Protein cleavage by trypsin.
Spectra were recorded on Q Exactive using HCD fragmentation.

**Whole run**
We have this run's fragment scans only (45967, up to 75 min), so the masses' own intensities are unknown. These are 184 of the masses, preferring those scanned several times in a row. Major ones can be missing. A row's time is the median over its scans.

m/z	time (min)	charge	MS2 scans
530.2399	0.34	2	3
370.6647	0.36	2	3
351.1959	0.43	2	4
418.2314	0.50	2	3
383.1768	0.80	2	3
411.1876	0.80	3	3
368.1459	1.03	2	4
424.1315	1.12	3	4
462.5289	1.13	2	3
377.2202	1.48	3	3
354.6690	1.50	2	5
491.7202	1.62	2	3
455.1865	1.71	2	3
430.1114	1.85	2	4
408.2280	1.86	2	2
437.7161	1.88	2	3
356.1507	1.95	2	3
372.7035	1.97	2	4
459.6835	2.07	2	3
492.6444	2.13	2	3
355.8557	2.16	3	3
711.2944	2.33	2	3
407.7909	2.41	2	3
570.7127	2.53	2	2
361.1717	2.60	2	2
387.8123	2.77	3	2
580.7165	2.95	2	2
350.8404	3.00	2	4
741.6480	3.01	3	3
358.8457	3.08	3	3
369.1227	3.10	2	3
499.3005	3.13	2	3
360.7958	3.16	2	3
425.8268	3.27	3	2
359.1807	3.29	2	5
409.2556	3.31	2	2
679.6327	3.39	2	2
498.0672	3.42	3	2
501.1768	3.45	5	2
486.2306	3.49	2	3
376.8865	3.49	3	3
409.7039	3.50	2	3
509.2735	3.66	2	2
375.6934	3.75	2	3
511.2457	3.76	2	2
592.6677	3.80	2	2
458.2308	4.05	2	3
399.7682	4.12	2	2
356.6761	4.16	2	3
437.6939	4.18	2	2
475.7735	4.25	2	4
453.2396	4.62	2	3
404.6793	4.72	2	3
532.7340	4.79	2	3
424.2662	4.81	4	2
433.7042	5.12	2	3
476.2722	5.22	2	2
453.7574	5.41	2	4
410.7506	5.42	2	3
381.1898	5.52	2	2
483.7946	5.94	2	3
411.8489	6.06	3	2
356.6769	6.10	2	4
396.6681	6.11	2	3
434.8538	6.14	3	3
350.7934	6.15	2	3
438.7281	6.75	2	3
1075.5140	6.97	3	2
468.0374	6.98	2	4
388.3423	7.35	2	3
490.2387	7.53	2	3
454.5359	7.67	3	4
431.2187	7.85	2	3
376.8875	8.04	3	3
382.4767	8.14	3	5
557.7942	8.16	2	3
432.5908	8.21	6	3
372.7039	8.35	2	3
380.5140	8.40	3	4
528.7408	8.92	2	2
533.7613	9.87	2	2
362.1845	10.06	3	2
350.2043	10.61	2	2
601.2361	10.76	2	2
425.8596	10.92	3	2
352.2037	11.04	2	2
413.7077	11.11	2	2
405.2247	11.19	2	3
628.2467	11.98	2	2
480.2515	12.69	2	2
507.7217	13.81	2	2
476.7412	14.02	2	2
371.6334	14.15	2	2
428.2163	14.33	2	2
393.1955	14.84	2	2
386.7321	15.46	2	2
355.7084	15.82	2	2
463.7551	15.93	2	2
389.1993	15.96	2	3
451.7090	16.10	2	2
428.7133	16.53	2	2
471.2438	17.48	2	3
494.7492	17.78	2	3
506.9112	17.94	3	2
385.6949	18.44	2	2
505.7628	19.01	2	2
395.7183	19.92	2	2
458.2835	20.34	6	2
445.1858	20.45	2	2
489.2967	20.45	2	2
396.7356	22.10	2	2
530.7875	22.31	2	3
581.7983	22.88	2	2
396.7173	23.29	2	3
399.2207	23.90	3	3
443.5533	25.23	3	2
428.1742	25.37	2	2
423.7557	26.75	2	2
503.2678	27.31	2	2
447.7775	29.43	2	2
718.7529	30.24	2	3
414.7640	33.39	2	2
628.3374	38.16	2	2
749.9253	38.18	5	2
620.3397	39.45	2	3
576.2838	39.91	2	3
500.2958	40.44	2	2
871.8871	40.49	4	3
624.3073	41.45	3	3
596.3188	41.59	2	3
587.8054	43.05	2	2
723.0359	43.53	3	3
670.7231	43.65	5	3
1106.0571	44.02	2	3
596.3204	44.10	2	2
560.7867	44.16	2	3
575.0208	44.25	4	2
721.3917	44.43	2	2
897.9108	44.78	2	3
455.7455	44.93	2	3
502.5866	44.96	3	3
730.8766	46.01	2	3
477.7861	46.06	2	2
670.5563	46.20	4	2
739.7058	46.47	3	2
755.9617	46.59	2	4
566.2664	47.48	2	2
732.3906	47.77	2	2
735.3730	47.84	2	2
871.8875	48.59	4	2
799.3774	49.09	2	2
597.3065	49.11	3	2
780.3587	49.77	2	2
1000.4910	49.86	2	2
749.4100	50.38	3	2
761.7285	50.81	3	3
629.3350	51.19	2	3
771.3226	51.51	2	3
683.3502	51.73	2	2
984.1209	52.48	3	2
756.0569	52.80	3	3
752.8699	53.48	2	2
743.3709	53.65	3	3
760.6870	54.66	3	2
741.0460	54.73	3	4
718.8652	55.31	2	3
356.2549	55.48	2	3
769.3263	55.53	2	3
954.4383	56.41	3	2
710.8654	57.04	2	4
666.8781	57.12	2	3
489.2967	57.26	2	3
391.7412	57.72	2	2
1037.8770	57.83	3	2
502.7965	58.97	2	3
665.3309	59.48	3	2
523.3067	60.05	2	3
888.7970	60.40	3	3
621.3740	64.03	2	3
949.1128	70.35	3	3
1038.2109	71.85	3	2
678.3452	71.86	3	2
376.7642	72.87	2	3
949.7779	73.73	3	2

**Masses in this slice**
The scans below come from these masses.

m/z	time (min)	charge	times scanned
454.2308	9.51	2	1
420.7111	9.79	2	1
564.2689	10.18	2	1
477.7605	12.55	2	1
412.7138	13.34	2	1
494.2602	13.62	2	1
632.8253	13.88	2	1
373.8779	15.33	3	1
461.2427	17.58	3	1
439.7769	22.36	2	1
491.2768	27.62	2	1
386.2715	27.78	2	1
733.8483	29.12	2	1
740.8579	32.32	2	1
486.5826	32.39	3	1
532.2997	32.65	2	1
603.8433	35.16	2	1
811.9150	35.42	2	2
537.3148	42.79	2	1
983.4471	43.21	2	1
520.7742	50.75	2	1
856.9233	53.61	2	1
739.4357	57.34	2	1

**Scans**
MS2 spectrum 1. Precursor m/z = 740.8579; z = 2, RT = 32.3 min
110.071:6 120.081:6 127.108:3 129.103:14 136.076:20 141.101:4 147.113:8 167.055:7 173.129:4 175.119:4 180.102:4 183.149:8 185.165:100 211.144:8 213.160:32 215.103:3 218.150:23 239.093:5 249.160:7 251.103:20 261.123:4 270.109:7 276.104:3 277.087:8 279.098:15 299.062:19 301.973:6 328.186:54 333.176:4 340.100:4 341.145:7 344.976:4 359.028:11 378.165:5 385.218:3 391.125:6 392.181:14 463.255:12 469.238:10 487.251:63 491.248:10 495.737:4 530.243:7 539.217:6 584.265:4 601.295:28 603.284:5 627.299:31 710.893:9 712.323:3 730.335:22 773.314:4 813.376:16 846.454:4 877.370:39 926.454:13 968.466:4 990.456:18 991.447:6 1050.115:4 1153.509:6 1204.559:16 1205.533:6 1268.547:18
Fragment annotation:
| m/z | ion |
|---|---|
| 147.113 | y1 +K |
| 218.150 | y2 +A |
| 333.176 | y3 +D |
| 487.251 | y5 +PG |
| 601.295 | y6 +N |
| 730.335 | y7 +E |
| 877.370 | y8 +M[Oxidation] |
| 990.456 | y9 +L |
| 495.737 | y9++ |
| 1153.509 | y10 +Y |
| 1268.547 | y11 +D |
| 213.160 | b2 +LV |
| 328.186 | b3 +D |
| 491.248 | b4 +Y |
| 129.103 | y1-H2O |
| 469.238 | y5-H2O |
| 584.265 | y6-NH3 |
| 712.323 | y7-H2O |
| 813.376 | y8-CH4SO |
| 926.454 | y9-CH4SO |
| 185.165 | a2 |
| 463.255 | a4 |
| 215.103 | int VD |
| 251.103 | int DY-CO |
| 270.109 | int PGD |
| 277.087 | int M[Oxidation]E |
| 279.098 | int DY |
| 341.145 | int ENP |
| 378.165 | int VDY |
| 391.125 | int M[Oxidation]EN |
| 392.181 | int DYL |
| 539.217 | int DYLM[Oxidation] |
| 136.076 | immonium Y |
ID: LVDYLM[Oxidation]ENPGDAK
Probability correct: 99%

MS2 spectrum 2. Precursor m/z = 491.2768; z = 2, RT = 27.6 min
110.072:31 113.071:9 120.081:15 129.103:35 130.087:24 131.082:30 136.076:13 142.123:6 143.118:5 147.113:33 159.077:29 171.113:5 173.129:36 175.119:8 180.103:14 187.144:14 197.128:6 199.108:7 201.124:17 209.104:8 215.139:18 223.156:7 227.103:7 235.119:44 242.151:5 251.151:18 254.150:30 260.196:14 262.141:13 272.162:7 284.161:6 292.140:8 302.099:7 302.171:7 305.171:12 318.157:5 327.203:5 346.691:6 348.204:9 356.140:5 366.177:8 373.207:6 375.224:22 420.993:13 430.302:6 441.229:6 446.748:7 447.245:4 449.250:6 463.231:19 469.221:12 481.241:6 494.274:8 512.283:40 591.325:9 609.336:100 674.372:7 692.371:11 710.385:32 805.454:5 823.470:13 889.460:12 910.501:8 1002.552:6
Fragment annotation:
| m/z | ion |
|---|---|
| 147.113 | y1 +K |
| 262.141 | y2 +D |
| 375.224 | y3 +L |
| 512.283 | y4 +H |
| 609.336 | y5 +P |
| 305.171 | y5++ |
| 710.385 | y6 +T |
| 823.470 | y7 +L |
| 910.501 | y8 +S |
| 159.077 | b2 +AS |
| 272.162 | b3 +L |
| 373.207 | b4 +T |
| 129.103 | y1-H2O |
| 130.087 | y1-NH3 |
| 494.274 | y4-H2O |
| 591.325 | y5-H2O |
| 692.371 | y6-H2O |
| 346.691 | y6-H2O++ |
| 805.454 | y7-H2O |
| 446.748 | y8-H2O++ |
| 447.245 | y8-NH3++ |
| 254.150 | b3-H2O |
| 131.082 | a2 |
| 171.113 | int TP-CO |
| 173.129 | int SL-CO |
| 187.144 | int LT-CO |
| 197.128 | int LT-H2O |
| 199.108 | int TP |
| 201.124 | int SL |
| 215.139 | int LT |
| 223.156 | int HL-CO |
| 235.119 | int PH |
| 251.151 | int HL |
| 284.161 | int SLT-H2O |
| 302.171 | int SLT |
| 348.204 | int PHL |
| 366.177 | int HLD |
| 449.250 | int LTPH |
| 463.231 | int PHLD |
| 110.072 | immonium H |
ID: ASLTPHLDK
Probability correct: 99%

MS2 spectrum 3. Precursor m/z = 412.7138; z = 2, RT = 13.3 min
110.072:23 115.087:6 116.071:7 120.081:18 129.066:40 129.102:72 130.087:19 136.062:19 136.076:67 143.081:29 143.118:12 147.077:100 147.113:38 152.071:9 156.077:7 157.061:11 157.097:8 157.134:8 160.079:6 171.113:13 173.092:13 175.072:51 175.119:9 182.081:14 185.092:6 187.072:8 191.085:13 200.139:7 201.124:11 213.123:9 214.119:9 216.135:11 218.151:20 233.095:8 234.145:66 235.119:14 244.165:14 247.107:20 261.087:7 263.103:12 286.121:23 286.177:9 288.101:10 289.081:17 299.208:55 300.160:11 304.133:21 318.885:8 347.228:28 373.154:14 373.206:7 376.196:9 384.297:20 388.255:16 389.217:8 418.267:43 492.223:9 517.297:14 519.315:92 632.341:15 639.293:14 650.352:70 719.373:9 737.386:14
Fragment annotation:
| m/z | ion |
|---|---|
| 147.113 | y1 +K |
| 234.145 | y2 +S |
| 347.228 | y3 +L |
| 418.267 | y4 +A |
| 519.315 | y5 +T |
| 650.352 | y6 +M |
| 737.386 | y7 +S |
| 175.072 | b2 +SS |
| 129.102 | y1-H2O |
| 130.087 | y1-NH3 |
| 216.135 | y2-H2O |
| 201.124 | y4-NH3++ |
| 632.341 | y6-H2O |
| 719.373 | y7-H2O |
| 157.061 | b2-H2O |
| 288.101 | b3-H2O |
| 147.077 | a2 |
| 173.092 | int TA |
| 233.095 | int MT |
| 286.121 | int MTA-H2O |
| 286.177 | int TAL |
| 304.133 | int MTA |
| 373.206 | int TALS |
ID: SSMTALSK
Probability correct: 99%

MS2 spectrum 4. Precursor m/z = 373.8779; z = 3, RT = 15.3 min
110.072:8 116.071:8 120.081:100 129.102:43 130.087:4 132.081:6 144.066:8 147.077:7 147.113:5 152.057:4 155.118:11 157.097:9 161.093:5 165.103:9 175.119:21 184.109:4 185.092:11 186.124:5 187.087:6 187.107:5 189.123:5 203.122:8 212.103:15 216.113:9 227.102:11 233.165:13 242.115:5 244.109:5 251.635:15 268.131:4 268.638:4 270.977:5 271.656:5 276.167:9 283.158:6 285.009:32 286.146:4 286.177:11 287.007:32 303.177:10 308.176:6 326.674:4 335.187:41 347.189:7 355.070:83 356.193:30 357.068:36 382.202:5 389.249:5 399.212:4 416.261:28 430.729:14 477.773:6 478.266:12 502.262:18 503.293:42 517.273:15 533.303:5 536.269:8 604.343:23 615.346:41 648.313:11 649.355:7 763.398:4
Fragment annotation:
| m/z | ion |
|---|---|
| 175.119 | y1 +R |
| 276.167 | y2 +T |
| 389.249 | y3 +L |
| 615.346 | y5 +PE |
| 308.176 | y5++ |
| 186.124 | y3-H2O++ |
| 477.773 | y8-H2O++ |
| 478.266 | y8-NH3++ |
| 120.081 | immonium F |
ID: FQTKPELTR
Probability correct: 50%
Other contenders: something unlisted (confidence 50%)

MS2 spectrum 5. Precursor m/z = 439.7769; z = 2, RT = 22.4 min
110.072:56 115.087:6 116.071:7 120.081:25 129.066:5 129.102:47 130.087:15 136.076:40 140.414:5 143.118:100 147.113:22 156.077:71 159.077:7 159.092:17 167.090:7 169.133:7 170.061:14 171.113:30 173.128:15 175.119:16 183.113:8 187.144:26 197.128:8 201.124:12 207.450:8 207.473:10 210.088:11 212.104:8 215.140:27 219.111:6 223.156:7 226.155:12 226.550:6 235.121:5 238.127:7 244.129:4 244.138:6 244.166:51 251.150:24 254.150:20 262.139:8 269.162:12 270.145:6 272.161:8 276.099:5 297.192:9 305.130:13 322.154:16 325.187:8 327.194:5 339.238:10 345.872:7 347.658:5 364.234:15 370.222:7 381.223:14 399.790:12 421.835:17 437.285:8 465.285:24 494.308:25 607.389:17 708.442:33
Fragment annotation:
| m/z | ion |
|---|---|
| 147.113 | y1 +K |
| 244.166 | y2 +P |
| 381.223 | y3 +H |
| 494.308 | y4 +L |
| 607.389 | y5 +L |
| 708.442 | y6 +T |
| 171.113 | b2 +GL |
| 272.161 | b3 +T |
| 129.102 | y1-H2O |
| 130.087 | y1-NH3 |
| 226.155 | y2-H2O |
| 254.150 | b3-H2O |
| 143.118 | a2 |
| 364.234 | int LLH |
| 465.285 | int TLLH |
| 110.072 | immonium H |
ID: GLTLLHPK
Probability correct: 99%

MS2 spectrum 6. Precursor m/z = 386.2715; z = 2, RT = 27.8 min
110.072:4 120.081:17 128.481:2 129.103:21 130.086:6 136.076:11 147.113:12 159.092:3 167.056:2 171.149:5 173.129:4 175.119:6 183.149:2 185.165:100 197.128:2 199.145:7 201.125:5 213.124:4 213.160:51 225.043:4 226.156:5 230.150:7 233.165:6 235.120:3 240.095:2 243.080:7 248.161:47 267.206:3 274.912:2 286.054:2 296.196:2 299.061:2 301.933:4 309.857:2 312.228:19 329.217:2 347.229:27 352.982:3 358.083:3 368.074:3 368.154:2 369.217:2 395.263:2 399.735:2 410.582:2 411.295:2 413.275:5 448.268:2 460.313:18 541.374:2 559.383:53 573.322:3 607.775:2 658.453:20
Fragment annotation:
| m/z | ion |
|---|---|
| 147.113 | y1 +K |
| 248.161 | y2 +T |
| 347.229 | y3 +V |
| 460.313 | y4 +L |
| 559.383 | y5 +V |
| 658.453 | y6 +V |
| 213.160 | b2 +IV |
| 312.228 | b3 +V |
| 129.103 | y1-H2O |
| 130.086 | y1-NH3 |
| 230.150 | y2-H2O |
| 329.217 | y3-H2O |
| 541.374 | y5-H2O |
| 185.165 | a2 |
| 171.149 | int VV-CO |
| 173.129 | int VT-CO |
| 199.145 | int VV |
| 201.125 | int VT |
| 411.295 | int VVLV |
| 413.275 | int VLVT |
ID: IVVLVTK
Probability correct: 95%

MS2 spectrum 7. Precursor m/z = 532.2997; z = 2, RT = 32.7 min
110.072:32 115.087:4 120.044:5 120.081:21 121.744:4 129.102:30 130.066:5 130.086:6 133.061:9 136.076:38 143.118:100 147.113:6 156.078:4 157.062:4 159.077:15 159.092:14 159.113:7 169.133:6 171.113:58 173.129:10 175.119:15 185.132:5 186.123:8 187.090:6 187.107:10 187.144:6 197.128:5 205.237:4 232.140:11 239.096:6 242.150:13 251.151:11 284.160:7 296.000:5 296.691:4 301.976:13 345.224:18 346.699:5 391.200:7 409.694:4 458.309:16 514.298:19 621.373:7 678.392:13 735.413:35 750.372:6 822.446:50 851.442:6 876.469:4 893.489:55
Fragment annotation:
| m/z | ion |
|---|---|
| 175.119 | y1 +R |
| 232.140 | y2 +G |
| 345.224 | y3 +I |
| 458.309 | y4 +L |
| 621.373 | y5 +Y |
| 678.392 | y6 +G |
| 735.413 | y7 +G |
| 822.446 | y8 +S |
| 893.489 | y9 +A |
| 171.113 | b2 +GI |
| 242.150 | b3 +A |
| 143.118 | a2 |
| 159.077 | int AS |
| 391.200 | int GGYL |
| 136.076 | immonium Y |
ID: GIASGGYLIGR
Probability correct: 99%

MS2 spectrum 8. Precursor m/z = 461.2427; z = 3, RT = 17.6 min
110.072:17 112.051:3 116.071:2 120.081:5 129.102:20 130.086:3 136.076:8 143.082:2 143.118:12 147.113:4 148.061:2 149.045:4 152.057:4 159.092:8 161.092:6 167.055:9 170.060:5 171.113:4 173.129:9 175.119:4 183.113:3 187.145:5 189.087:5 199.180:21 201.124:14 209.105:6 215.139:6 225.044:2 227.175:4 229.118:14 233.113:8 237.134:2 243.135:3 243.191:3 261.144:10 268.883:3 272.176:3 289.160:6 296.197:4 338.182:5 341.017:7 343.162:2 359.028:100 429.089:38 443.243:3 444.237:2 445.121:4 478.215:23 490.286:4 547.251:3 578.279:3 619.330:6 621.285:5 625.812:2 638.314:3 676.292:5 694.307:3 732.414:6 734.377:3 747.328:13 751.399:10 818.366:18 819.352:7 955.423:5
Fragment annotation:
| m/z | ion |
|---|---|
| 175.119 | y1 +R |
| 289.160 | y2 +N |
| 547.251 | y4 +EE |
| 676.292 | y5 +E |
| 747.328 | y6 +A |
| 818.366 | y7 +A |
| 955.423 | y8 +H |
| 478.215 | y8++ |
| 578.279 | y10++ +TV |
| 227.175 | b2 +LL |
| 625.812 | y11-H2O++ |
| 199.180 | a2 |
| 338.182 | int TVH |
| 110.072 | immonium H |
ID: LLTVHAAEEENR
Probability correct: 99%

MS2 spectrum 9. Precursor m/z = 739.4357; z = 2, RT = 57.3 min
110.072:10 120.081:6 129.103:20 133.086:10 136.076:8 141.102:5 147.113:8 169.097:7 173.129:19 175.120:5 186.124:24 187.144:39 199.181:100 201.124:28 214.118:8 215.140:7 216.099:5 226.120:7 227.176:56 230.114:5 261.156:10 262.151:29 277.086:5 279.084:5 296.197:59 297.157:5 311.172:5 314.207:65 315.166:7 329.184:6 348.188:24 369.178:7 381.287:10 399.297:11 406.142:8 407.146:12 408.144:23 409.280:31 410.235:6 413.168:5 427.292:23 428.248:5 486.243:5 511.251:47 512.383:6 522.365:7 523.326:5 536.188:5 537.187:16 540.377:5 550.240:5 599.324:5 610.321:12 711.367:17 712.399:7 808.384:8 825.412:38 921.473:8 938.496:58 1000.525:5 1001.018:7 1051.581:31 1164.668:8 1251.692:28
Fragment annotation:
| m/z | ion |
|---|---|
| 147.113 | y1 +K |
| 261.156 | y2 +N |
| 348.188 | y3 +S |
| 511.251 | y4 +Y |
| 610.321 | y5 +V |
| 711.367 | y6 +T |
| 825.412 | y7 +N |
| 938.496 | y8 +I |
| 1051.581 | y9 +I |
| 1164.668 | y10 +L |
| 1251.692 | y11 +S |
| 227.176 | b2 +LL |
| 314.207 | b3 +S |
| 427.292 | b4 +L |
| 540.377 | b5 +I |
| 129.103 | y1-H2O |
| 808.384 | y7-NH3 |
| 921.473 | y8-NH3 |
| 296.197 | b3-H2O |
| 409.280 | b4-H2O |
| 522.365 | b5-H2O |
| 199.181 | a2 |
| 399.297 | a4 |
| 512.383 | a5 |
| 173.129 | int LS-CO |
| 201.124 | int LS |
| 216.099 | int NT |
| 297.157 | int NTV-H2O |
| 311.172 | int INT-H2O |
| 315.166 | int NTV |
| 329.184 | int INT |
| 428.248 | int INTV |
| 136.076 | immonium Y |
ID: LLSLIINTVYSNK
Probability correct: 99%

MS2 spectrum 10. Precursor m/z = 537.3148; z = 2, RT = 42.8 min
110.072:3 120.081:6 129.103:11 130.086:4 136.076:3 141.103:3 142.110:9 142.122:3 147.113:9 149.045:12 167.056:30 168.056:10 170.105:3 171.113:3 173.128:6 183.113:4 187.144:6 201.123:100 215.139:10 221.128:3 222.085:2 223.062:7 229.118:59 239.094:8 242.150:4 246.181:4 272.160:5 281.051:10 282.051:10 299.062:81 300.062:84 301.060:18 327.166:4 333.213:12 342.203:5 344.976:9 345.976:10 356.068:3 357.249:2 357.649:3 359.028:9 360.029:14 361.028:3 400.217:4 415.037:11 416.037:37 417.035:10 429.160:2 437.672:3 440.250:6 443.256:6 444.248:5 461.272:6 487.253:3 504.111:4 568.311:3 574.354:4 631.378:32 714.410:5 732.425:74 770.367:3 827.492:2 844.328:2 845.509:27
Fragment annotation:
| m/z | ion |
|---|---|
| 147.113 | y1 +K |
| 246.181 | y2 +V |
| 333.213 | y3 +S |
| 461.272 | y4 +Q |
| 574.354 | y5 +L |
| 631.378 | y6 +G |
| 732.425 | y7 +T |
| 845.509 | y8 +I |
| 229.118 | b2 +DL |
| 342.203 | b3 +I |
| 129.103 | y1-H2O |
| 130.086 | y1-NH3 |
| 444.248 | y4-NH3 |
| 714.410 | y7-H2O |
| 827.492 | y8-H2O |
| 201.123 | a2 |
| 171.113 | int GL |
| 187.144 | int IT-CO |
| 215.139 | int IT |
| 242.150 | int LQ |
| 272.160 | int ITG |
| 400.217 | int TGLQ |
ID: DLITGLQSVK
Probability correct: 99%

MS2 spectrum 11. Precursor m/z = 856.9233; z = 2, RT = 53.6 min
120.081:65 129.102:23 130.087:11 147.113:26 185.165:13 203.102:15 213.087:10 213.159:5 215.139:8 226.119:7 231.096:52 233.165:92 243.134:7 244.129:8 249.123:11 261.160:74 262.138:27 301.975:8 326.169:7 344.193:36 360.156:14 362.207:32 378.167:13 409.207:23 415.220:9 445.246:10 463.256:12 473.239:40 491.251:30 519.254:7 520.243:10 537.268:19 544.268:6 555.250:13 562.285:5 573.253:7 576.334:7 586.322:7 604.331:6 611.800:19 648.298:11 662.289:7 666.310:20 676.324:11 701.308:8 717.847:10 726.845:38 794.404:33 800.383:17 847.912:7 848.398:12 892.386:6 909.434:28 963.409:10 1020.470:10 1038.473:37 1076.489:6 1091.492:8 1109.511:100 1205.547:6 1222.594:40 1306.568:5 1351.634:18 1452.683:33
Fragment annotation:
| m/z | ion |
|---|---|
| 147.113 | y1 +K |
| 262.138 | y2 +D |
| 409.207 | y3 +F |
| 537.268 | y4 +Q |
| 666.310 | y5 +E |
| 794.404 | y6 +K |
| 909.434 | y7 +D |
| 1038.473 | y8 +E |
| 1109.511 | y9 +A |
| 1222.594 | y10 +I |
| 611.800 | y10++ |
| 1351.634 | y11 +E |
| 676.324 | y11++ |
| 1452.683 | y12 +T |
| 726.845 | y12++ |
| 800.383 | y13++ +F |
| 261.160 | b2 +LF |
| 362.207 | b3 +T |
| 491.251 | b4 +E |
| 604.331 | b5 +I |
| 129.102 | y1-H2O |
| 130.087 | y1-NH3 |
| 244.129 | y2-H2O |
| 519.254 | y4-H2O |
| 520.243 | y4-NH3 |
| 648.298 | y5-H2O |
| 1020.470 | y8-H2O |
| 1091.492 | y9-H2O |
| 344.193 | b3-H2O |
| 473.239 | b4-H2O |
| 586.322 | b5-H2O |
| 717.847 | b12-NH3++ |
| 233.165 | a2 |
| 463.256 | a4 |
| 847.912 | precursor-H2O++ |
| 203.102 | int TE-CO |
| 213.087 | int TE-H2O |
| 215.139 | int EI-CO |
| 231.096 | int TE |
| 243.134 | int EI |
| 249.123 | int FT |
| 360.156 | int FTE-H2O |
| 378.167 | int FTE |
| 415.220 | int TEIA |
| 120.081 | immonium F |
ID: LFTEIAEDKEQFDK
Probability correct: 99%

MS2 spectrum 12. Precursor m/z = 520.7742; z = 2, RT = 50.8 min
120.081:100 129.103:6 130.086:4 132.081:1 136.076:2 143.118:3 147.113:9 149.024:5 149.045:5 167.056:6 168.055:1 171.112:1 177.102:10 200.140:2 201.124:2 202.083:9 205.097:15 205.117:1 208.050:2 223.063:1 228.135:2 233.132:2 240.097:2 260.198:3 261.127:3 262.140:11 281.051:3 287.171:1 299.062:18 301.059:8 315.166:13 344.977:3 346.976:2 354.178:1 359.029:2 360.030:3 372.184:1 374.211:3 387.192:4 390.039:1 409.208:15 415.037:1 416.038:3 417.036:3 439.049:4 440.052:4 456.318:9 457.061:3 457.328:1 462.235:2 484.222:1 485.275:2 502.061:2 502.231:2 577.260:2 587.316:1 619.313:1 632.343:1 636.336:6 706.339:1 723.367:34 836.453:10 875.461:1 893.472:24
Fragment annotation:
| m/z | ion |
|---|---|
| 147.113 | y1 +K |
| 262.140 | y2 +D |
| 409.208 | y3 +F |
| 636.336 | y5 +NL |
| 723.367 | y6 +S |
| 836.453 | y7 +I |
| 893.472 | y8 +G |
| 205.097 | b2 +FG |
| 632.343 | b6 |
| 129.103 | y1-H2O |
| 130.086 | y1-NH3 |
| 619.313 | y5-NH3 |
| 706.339 | y6-NH3 |
| 875.461 | y8-H2O |
| 502.231 | b5-NH3 |
| 177.102 | a2 |
| 143.118 | int GI-CO |
| 171.112 | int GI |
| 200.140 | int NL-CO |
| 201.124 | int IS |
| 202.083 | int SN |
| 228.135 | int NL |
| 315.166 | int ISN |
| 462.235 | int SNLF |
| 120.081 | immonium F |
ID: FGISNLFDK
Probability correct: 99%

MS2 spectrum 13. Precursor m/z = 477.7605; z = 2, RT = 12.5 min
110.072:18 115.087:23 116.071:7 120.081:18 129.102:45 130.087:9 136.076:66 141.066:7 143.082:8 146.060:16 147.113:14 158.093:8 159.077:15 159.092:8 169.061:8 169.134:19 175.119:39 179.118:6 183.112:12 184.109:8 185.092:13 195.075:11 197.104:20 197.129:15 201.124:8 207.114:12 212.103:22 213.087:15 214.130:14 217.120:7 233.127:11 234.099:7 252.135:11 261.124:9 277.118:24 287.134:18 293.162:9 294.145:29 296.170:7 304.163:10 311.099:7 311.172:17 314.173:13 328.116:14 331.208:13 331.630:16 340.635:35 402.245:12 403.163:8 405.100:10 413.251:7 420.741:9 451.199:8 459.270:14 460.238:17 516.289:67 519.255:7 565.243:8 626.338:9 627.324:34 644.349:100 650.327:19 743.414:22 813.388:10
Fragment annotation:
| m/z | ion |
|---|---|
| 175.119 | y1 +R |
| 402.245 | y4 +GGL |
| 459.270 | y5 +G |
| 516.289 | y6 +G |
| 644.349 | y7 +Q |
| 743.414 | y8 +V |
| 420.741 | y9++ +P |
| 212.103 | b2 +NP |
| 311.172 | b3 +V |
| 158.093 | y1-NH3 |
| 627.324 | y7-NH3 |
| 195.075 | b2-NH3 |
| 293.162 | b3-H2O |
| 294.145 | b3-NH3 |
| 184.109 | a2 |
ID: NPVQGGGGLR
Probability correct: 99%

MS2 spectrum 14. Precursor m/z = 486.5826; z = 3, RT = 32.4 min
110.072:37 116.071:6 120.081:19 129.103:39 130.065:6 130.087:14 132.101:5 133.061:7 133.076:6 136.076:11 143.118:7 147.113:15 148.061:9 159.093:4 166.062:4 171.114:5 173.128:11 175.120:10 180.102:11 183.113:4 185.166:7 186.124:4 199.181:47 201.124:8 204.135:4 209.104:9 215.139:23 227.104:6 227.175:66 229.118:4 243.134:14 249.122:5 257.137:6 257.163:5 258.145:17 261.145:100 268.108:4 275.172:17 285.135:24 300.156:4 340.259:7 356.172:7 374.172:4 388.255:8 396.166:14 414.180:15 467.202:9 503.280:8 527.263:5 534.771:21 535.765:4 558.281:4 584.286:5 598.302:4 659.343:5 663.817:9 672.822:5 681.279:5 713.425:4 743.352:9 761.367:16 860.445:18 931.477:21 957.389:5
Fragment annotation:
| m/z | ion |
|---|---|
| 147.113 | y1 +K |
| 275.172 | y2 +Q |
| 388.255 | y3 +L |
| 503.280 | y4 +D |
| 761.367 | y6 +EE |
| 860.445 | y7 +V |
| 931.477 | y8 +A |
| 534.771 | y9++ +H |
| 672.822 | y11++ +EF |
| 243.134 | b2 +IE |
| 527.263 | b4 +FH |
| 598.302 | b5 +A |
| 129.103 | y1-H2O |
| 130.087 | y1-NH3 |
| 257.163 | y2-H2O |
| 258.145 | y2-NH3 |
| 743.352 | y6-H2O |
| 663.817 | y11-H2O++ |
| 215.139 | a2 |
| 300.156 | int AVE |
| 356.172 | int FHA |
| 396.166 | int EFH-H2O |
| 414.180 | int EFH |
| 110.072 | immonium H |
| 120.081 | immonium F |
ID: IEFHAVEEDLQK
Probability correct: 99%

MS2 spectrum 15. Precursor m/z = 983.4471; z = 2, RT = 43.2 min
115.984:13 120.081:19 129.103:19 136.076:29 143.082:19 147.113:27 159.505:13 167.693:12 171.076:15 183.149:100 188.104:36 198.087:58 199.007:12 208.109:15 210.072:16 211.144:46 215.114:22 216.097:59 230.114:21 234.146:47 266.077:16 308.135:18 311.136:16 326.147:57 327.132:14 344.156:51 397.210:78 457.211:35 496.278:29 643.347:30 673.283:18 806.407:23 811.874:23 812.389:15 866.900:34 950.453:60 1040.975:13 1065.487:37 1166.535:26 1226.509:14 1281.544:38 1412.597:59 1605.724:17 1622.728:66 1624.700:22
Fragment annotation: nothing assigned
ID: unknown

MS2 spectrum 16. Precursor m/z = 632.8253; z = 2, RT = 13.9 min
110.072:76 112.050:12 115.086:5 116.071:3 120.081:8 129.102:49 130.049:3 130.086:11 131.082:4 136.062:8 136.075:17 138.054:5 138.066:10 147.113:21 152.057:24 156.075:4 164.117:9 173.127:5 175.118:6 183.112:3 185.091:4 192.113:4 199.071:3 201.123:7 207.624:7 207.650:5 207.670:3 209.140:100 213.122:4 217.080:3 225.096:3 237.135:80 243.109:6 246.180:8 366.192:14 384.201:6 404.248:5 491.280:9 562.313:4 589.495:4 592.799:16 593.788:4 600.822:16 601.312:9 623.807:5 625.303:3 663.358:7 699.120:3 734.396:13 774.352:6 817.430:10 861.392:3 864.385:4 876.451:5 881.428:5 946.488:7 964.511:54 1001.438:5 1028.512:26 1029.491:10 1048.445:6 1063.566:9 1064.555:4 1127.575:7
Fragment annotation:
| m/z | ion |
|---|---|
| 147.113 | y1 +K |
| 246.180 | y2 +V |
| 404.248 | y4 +GT |
| 491.280 | y5 +S |
| 562.313 | y6 +A |
| 663.358 | y7 +T |
| 734.396 | y8 +A |
| 881.428 | y9 +M[Oxidation] |
| 1028.512 | y10 +F |
| 1127.575 | y11 +V |
| 237.135 | b2 +HV |
| 384.201 | b3 +F |
| 774.352 | b7 |
| 861.392 | b8 +S |
| 129.102 | y1-H2O |
| 130.086 | y1-NH3 |
| 1063.566 | y11-CH4SO |
| 366.192 | b3-H2O |
| 1001.438 | b10-H2O |
| 209.140 | a2 |
| 600.822 | precursor-CH4SO++ |
| 623.807 | precursor-H2O++ |
| 173.127 | int TV-CO |
| 183.112 | int TV-H2O |
| 201.123 | int TV |
| 110.072 | immonium H |
| 120.081 | immonium F |
ID: HVFM[Oxidation]ATASGTVK
Probability correct: 99%

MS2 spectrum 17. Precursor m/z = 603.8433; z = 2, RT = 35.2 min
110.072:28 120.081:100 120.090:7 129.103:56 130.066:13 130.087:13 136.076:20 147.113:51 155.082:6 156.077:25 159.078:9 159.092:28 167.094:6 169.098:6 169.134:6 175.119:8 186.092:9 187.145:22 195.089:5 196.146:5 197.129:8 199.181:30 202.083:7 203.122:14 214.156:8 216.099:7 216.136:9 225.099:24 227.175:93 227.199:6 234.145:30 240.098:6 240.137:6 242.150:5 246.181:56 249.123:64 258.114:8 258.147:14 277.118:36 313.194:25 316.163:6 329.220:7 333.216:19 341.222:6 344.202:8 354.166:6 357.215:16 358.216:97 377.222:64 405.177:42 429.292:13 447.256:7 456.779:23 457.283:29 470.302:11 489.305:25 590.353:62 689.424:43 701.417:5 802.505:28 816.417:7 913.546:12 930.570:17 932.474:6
Fragment annotation:
| m/z | ion |
|---|---|
| 147.113 | y1 +K |
| 234.145 | y2 +S |
| 333.216 | y3 +V |
| 489.305 | y5 +GV |
| 590.353 | y6 +T |
| 689.424 | y7 +V |
| 802.505 | y8 +L |
| 930.570 | y9 +Q |
| 277.118 | b2 +FE |
| 405.177 | b3 +Q |
| 129.103 | y1-H2O |
| 130.087 | y1-NH3 |
| 216.136 | y2-H2O |
| 913.546 | y9-NH3 |
| 456.779 | y9-H2O++ |
| 249.123 | a2 |
| 159.078 | int TG |
| 214.156 | int QL-CO |
| 240.137 | int VTG-H2O |
| 242.150 | int QL |
| 258.147 | int VTG |
| 341.222 | int QLV |
| 357.215 | int VTGV |
| 120.081 | immonium F |
ID: FEQLVTGVVSK
Probability correct: 99%

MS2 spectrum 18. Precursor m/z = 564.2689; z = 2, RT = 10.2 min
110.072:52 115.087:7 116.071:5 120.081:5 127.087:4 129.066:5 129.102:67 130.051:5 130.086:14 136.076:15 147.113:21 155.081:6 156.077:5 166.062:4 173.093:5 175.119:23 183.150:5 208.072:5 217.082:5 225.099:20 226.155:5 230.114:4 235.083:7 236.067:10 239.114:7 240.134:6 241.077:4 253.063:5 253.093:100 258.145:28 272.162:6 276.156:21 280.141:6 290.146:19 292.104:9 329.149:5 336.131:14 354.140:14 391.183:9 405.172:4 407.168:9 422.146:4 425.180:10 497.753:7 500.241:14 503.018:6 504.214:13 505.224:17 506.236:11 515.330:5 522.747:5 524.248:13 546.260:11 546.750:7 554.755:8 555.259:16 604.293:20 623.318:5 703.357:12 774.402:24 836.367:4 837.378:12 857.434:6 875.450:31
Fragment annotation:
| m/z | ion |
|---|---|
| 147.113 | y1 +K |
| 276.156 | y2 +E |
| 391.183 | y3 +D |
| 505.224 | y4 +N |
| 604.293 | y5 +V |
| 703.357 | y6 +V |
| 774.402 | y7 +A |
| 875.450 | y8 +T |
| 253.093 | b2 +DH |
| 354.140 | b3 +T |
| 425.180 | b4 +A |
| 524.248 | b5 +V |
| 623.318 | b6 +V |
| 129.102 | y1-H2O |
| 130.086 | y1-NH3 |
| 258.145 | y2-H2O |
| 857.434 | y8-H2O |
| 497.753 | y9-H2O++ |
| 235.083 | b2-H2O |
| 336.131 | b3-H2O |
| 407.168 | b4-H2O |
| 506.236 | b5-H2O |
| 225.099 | a2 |
| 555.259 | precursor-H2O++ |
| 155.081 | int TA-H2O |
| 173.093 | int TA |
| 239.114 | int HT |
| 272.162 | int TAV |
| 329.149 | int VND |
| 110.072 | immonium H |
ID: DHTAVVNDEK
Probability correct: 99%

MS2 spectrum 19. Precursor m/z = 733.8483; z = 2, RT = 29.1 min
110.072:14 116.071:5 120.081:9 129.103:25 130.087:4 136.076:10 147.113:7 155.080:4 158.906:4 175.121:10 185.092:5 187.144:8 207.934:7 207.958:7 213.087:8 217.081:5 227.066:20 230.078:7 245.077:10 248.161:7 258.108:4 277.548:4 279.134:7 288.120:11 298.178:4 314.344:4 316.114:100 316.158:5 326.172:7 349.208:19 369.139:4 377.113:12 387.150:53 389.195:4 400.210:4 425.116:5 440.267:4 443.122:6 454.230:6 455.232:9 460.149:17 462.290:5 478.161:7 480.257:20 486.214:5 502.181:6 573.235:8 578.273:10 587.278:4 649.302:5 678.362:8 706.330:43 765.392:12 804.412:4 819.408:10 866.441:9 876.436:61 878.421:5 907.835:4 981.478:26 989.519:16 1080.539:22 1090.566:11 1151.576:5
Fragment annotation:
| m/z | ion |
|---|---|
| 175.121 | y1 +R |
| 578.273 | y5 |
| 706.330 | y7 +GA |
| 819.408 | y8 +I |
| 876.436 | y9 +G |
| 989.519 | y10 +I |
| 1090.566 | y11 +T |
| 230.078 | b2 +DN |
| 377.113 | b3 +M[Oxidation] |
| 478.161 | b4 +T |
| 460.149 | b4-H2O |
| 573.235 | b5-H2O |
ID: DNM[Oxidation]TIGIGAGQMSR
Probability correct: 90%

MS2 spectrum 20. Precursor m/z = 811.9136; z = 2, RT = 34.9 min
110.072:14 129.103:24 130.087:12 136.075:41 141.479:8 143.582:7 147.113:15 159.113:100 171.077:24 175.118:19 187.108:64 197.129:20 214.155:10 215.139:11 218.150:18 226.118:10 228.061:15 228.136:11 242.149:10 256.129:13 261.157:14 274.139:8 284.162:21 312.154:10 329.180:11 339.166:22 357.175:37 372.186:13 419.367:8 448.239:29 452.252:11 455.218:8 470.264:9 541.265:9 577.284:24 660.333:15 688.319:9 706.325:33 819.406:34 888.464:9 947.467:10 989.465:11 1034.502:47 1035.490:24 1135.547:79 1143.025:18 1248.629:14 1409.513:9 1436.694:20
Fragment annotation:
| m/z | ion |
|---|---|
| 147.113 | y1 +K |
| 218.150 | y2 +A |
| 448.239 | y4 +TE |
| 577.284 | y5 +E |
| 706.325 | y6 +E |
| 819.406 | y7 +L |
| 947.467 | y8 +Q |
| 1034.502 | y9 +S |
| 1135.547 | y10 +T |
| 1248.629 | y11 +L |
| 187.108 | b2 +SV |
| 274.139 | b3 +S |
| 129.103 | y1-H2O |
| 130.087 | y1-NH3 |
| 329.180 | y3-H2O |
| 688.319 | y6-H2O |
| 256.129 | b3-H2O |
| 357.175 | b4-H2O |
| 470.264 | b5-H2O |
| 159.113 | a2 |
| 197.129 | int TL-H2O |
| 214.155 | int QL-CO |
| 215.139 | int TL |
| 242.149 | int QL |
ID: SVSTLTSQLEETEAK
Probability correct: 99%

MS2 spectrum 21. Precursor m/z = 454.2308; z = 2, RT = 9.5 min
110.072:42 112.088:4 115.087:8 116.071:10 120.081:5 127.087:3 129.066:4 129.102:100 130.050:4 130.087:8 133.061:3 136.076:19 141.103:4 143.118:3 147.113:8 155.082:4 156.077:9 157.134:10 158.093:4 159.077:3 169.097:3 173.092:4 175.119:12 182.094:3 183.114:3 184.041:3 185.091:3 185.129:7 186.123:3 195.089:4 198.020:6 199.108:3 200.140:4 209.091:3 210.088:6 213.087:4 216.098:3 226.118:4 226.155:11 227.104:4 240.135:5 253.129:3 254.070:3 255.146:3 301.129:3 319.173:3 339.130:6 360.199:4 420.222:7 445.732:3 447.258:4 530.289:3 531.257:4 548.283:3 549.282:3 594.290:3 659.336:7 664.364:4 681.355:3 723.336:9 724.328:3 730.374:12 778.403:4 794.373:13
Fragment annotation:
| m/z | ion |
|---|---|
| 147.113 | y1 +K |
| 447.258 | y4 +TAQ |
| 594.290 | y5 +M[Oxidation] |
| 723.336 | y6 +E |
| 794.373 | y7 +A |
| 185.129 | b2 +IA |
| 129.102 | y1-H2O |
| 130.087 | y1-NH3 |
| 659.336 | y6-CH4SO |
| 730.374 | y7-CH4SO |
| 157.134 | a2 |
ID: IAEM[Oxidation]TAQK
Probability correct: 90%

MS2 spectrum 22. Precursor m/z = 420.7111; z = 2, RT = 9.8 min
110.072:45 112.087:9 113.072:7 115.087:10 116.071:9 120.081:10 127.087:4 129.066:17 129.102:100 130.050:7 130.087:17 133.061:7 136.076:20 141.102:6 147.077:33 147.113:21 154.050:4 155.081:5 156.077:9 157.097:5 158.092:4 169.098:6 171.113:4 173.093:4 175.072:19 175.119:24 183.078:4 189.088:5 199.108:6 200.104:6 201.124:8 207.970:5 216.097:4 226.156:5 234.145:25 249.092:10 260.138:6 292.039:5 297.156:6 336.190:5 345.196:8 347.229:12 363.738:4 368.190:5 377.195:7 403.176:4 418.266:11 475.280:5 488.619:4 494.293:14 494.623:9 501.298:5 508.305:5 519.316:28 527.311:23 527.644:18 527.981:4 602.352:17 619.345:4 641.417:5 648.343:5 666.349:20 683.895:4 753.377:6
Relative to scan 3, the neutral mass is about 15.99 Da heavier. The peaks in common include that scan's b2, y1, y2, y3, y4 and y5. Shifted by that mass: scan 3's y6 to 666.349, y7 to 753.377.
Fragment annotation:
| m/z | ion |
|---|---|
| 147.113 | y1 +K |
| 234.145 | y2 +S |
| 347.229 | y3 +L |
| 418.266 | y4 +A |
| 519.316 | y5 +T |
| 666.349 | y6 +M[Oxidation] |
| 753.377 | y7 +S |
| 377.195 | y7++ |
| 175.072 | b2 +SS |
| 129.102 | y1-H2O |
| 130.087 | y1-NH3 |
| 201.124 | y4-NH3++ |
| 602.352 | y6-CH4SO |
| 648.343 | y6-H2O |
| 345.196 | y7-CH4SO++ |
| 368.190 | y7-H2O++ |
| 147.077 | a2 |
ID: SSM[Oxidation]TALSK
Probability correct: 99%

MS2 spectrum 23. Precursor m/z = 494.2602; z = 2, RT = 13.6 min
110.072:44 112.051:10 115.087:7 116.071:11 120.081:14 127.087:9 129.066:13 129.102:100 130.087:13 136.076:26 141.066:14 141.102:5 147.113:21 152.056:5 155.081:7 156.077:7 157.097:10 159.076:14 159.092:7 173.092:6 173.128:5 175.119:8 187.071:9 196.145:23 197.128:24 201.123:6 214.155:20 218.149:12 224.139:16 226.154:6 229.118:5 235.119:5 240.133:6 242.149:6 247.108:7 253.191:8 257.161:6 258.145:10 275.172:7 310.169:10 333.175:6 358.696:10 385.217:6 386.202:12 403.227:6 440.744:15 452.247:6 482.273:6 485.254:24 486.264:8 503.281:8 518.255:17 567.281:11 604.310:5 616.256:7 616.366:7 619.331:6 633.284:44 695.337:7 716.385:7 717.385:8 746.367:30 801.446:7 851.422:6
Fragment annotation:
| m/z | ion |
|---|---|
| 147.113 | y1 +K |
| 275.172 | y2 +Q |
| 403.227 | y3 +Q |
| 518.255 | y4 +D |
| 633.284 | y5 +D |
| 746.367 | y6 +I |
| 242.149 | b2 +QL |
| 129.102 | y1-H2O |
| 130.087 | y1-NH3 |
| 257.161 | y2-H2O |
| 258.145 | y2-NH3 |
| 385.217 | y3-H2O |
| 386.202 | y3-NH3 |
| 616.256 | y5-NH3 |
| 224.139 | b2-H2O |
| 452.247 | b4-H2O |
| 567.281 | b5-H2O |
| 695.337 | b6-H2O |
| 214.155 | a2 |
| 485.254 | precursor-H2O++ |
ID: QLIDDQQK
Probability correct: 99%

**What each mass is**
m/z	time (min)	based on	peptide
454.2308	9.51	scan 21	IAEM[Oxidation]TAQK
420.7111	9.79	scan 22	SSM[Oxidation]TALSK
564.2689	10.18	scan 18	DHTAVVNDEK
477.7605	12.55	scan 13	NPVQGGGGLR
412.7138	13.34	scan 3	SSMTALSK
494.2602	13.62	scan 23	QLIDDQQK
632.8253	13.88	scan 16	HVFM[Oxidation]ATASGTVK
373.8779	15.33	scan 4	FQTKPELTR (uncertain)
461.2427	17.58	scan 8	LLTVHAAEEENR
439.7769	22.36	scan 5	GLTLLHPK
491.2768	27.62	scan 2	ASLTPHLDK
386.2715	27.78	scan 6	IVVLVTK
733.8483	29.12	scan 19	DNM[Oxidation]TIGIGAGQMSR
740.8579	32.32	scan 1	LVDYLM[Oxidation]ENPGDAK
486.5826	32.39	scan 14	IEFHAVEEDLQK
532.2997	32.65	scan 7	GIASGGYLIGR
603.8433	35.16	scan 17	FEQLVTGVVSK
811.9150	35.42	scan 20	SVSTLTSQLEETEAK
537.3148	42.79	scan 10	DLITGLQSVK
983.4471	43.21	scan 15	unlabelled
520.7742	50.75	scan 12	FGISNLFDK
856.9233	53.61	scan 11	LFTEIAEDKEQFDK
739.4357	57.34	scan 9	LLSLIINTVYSNK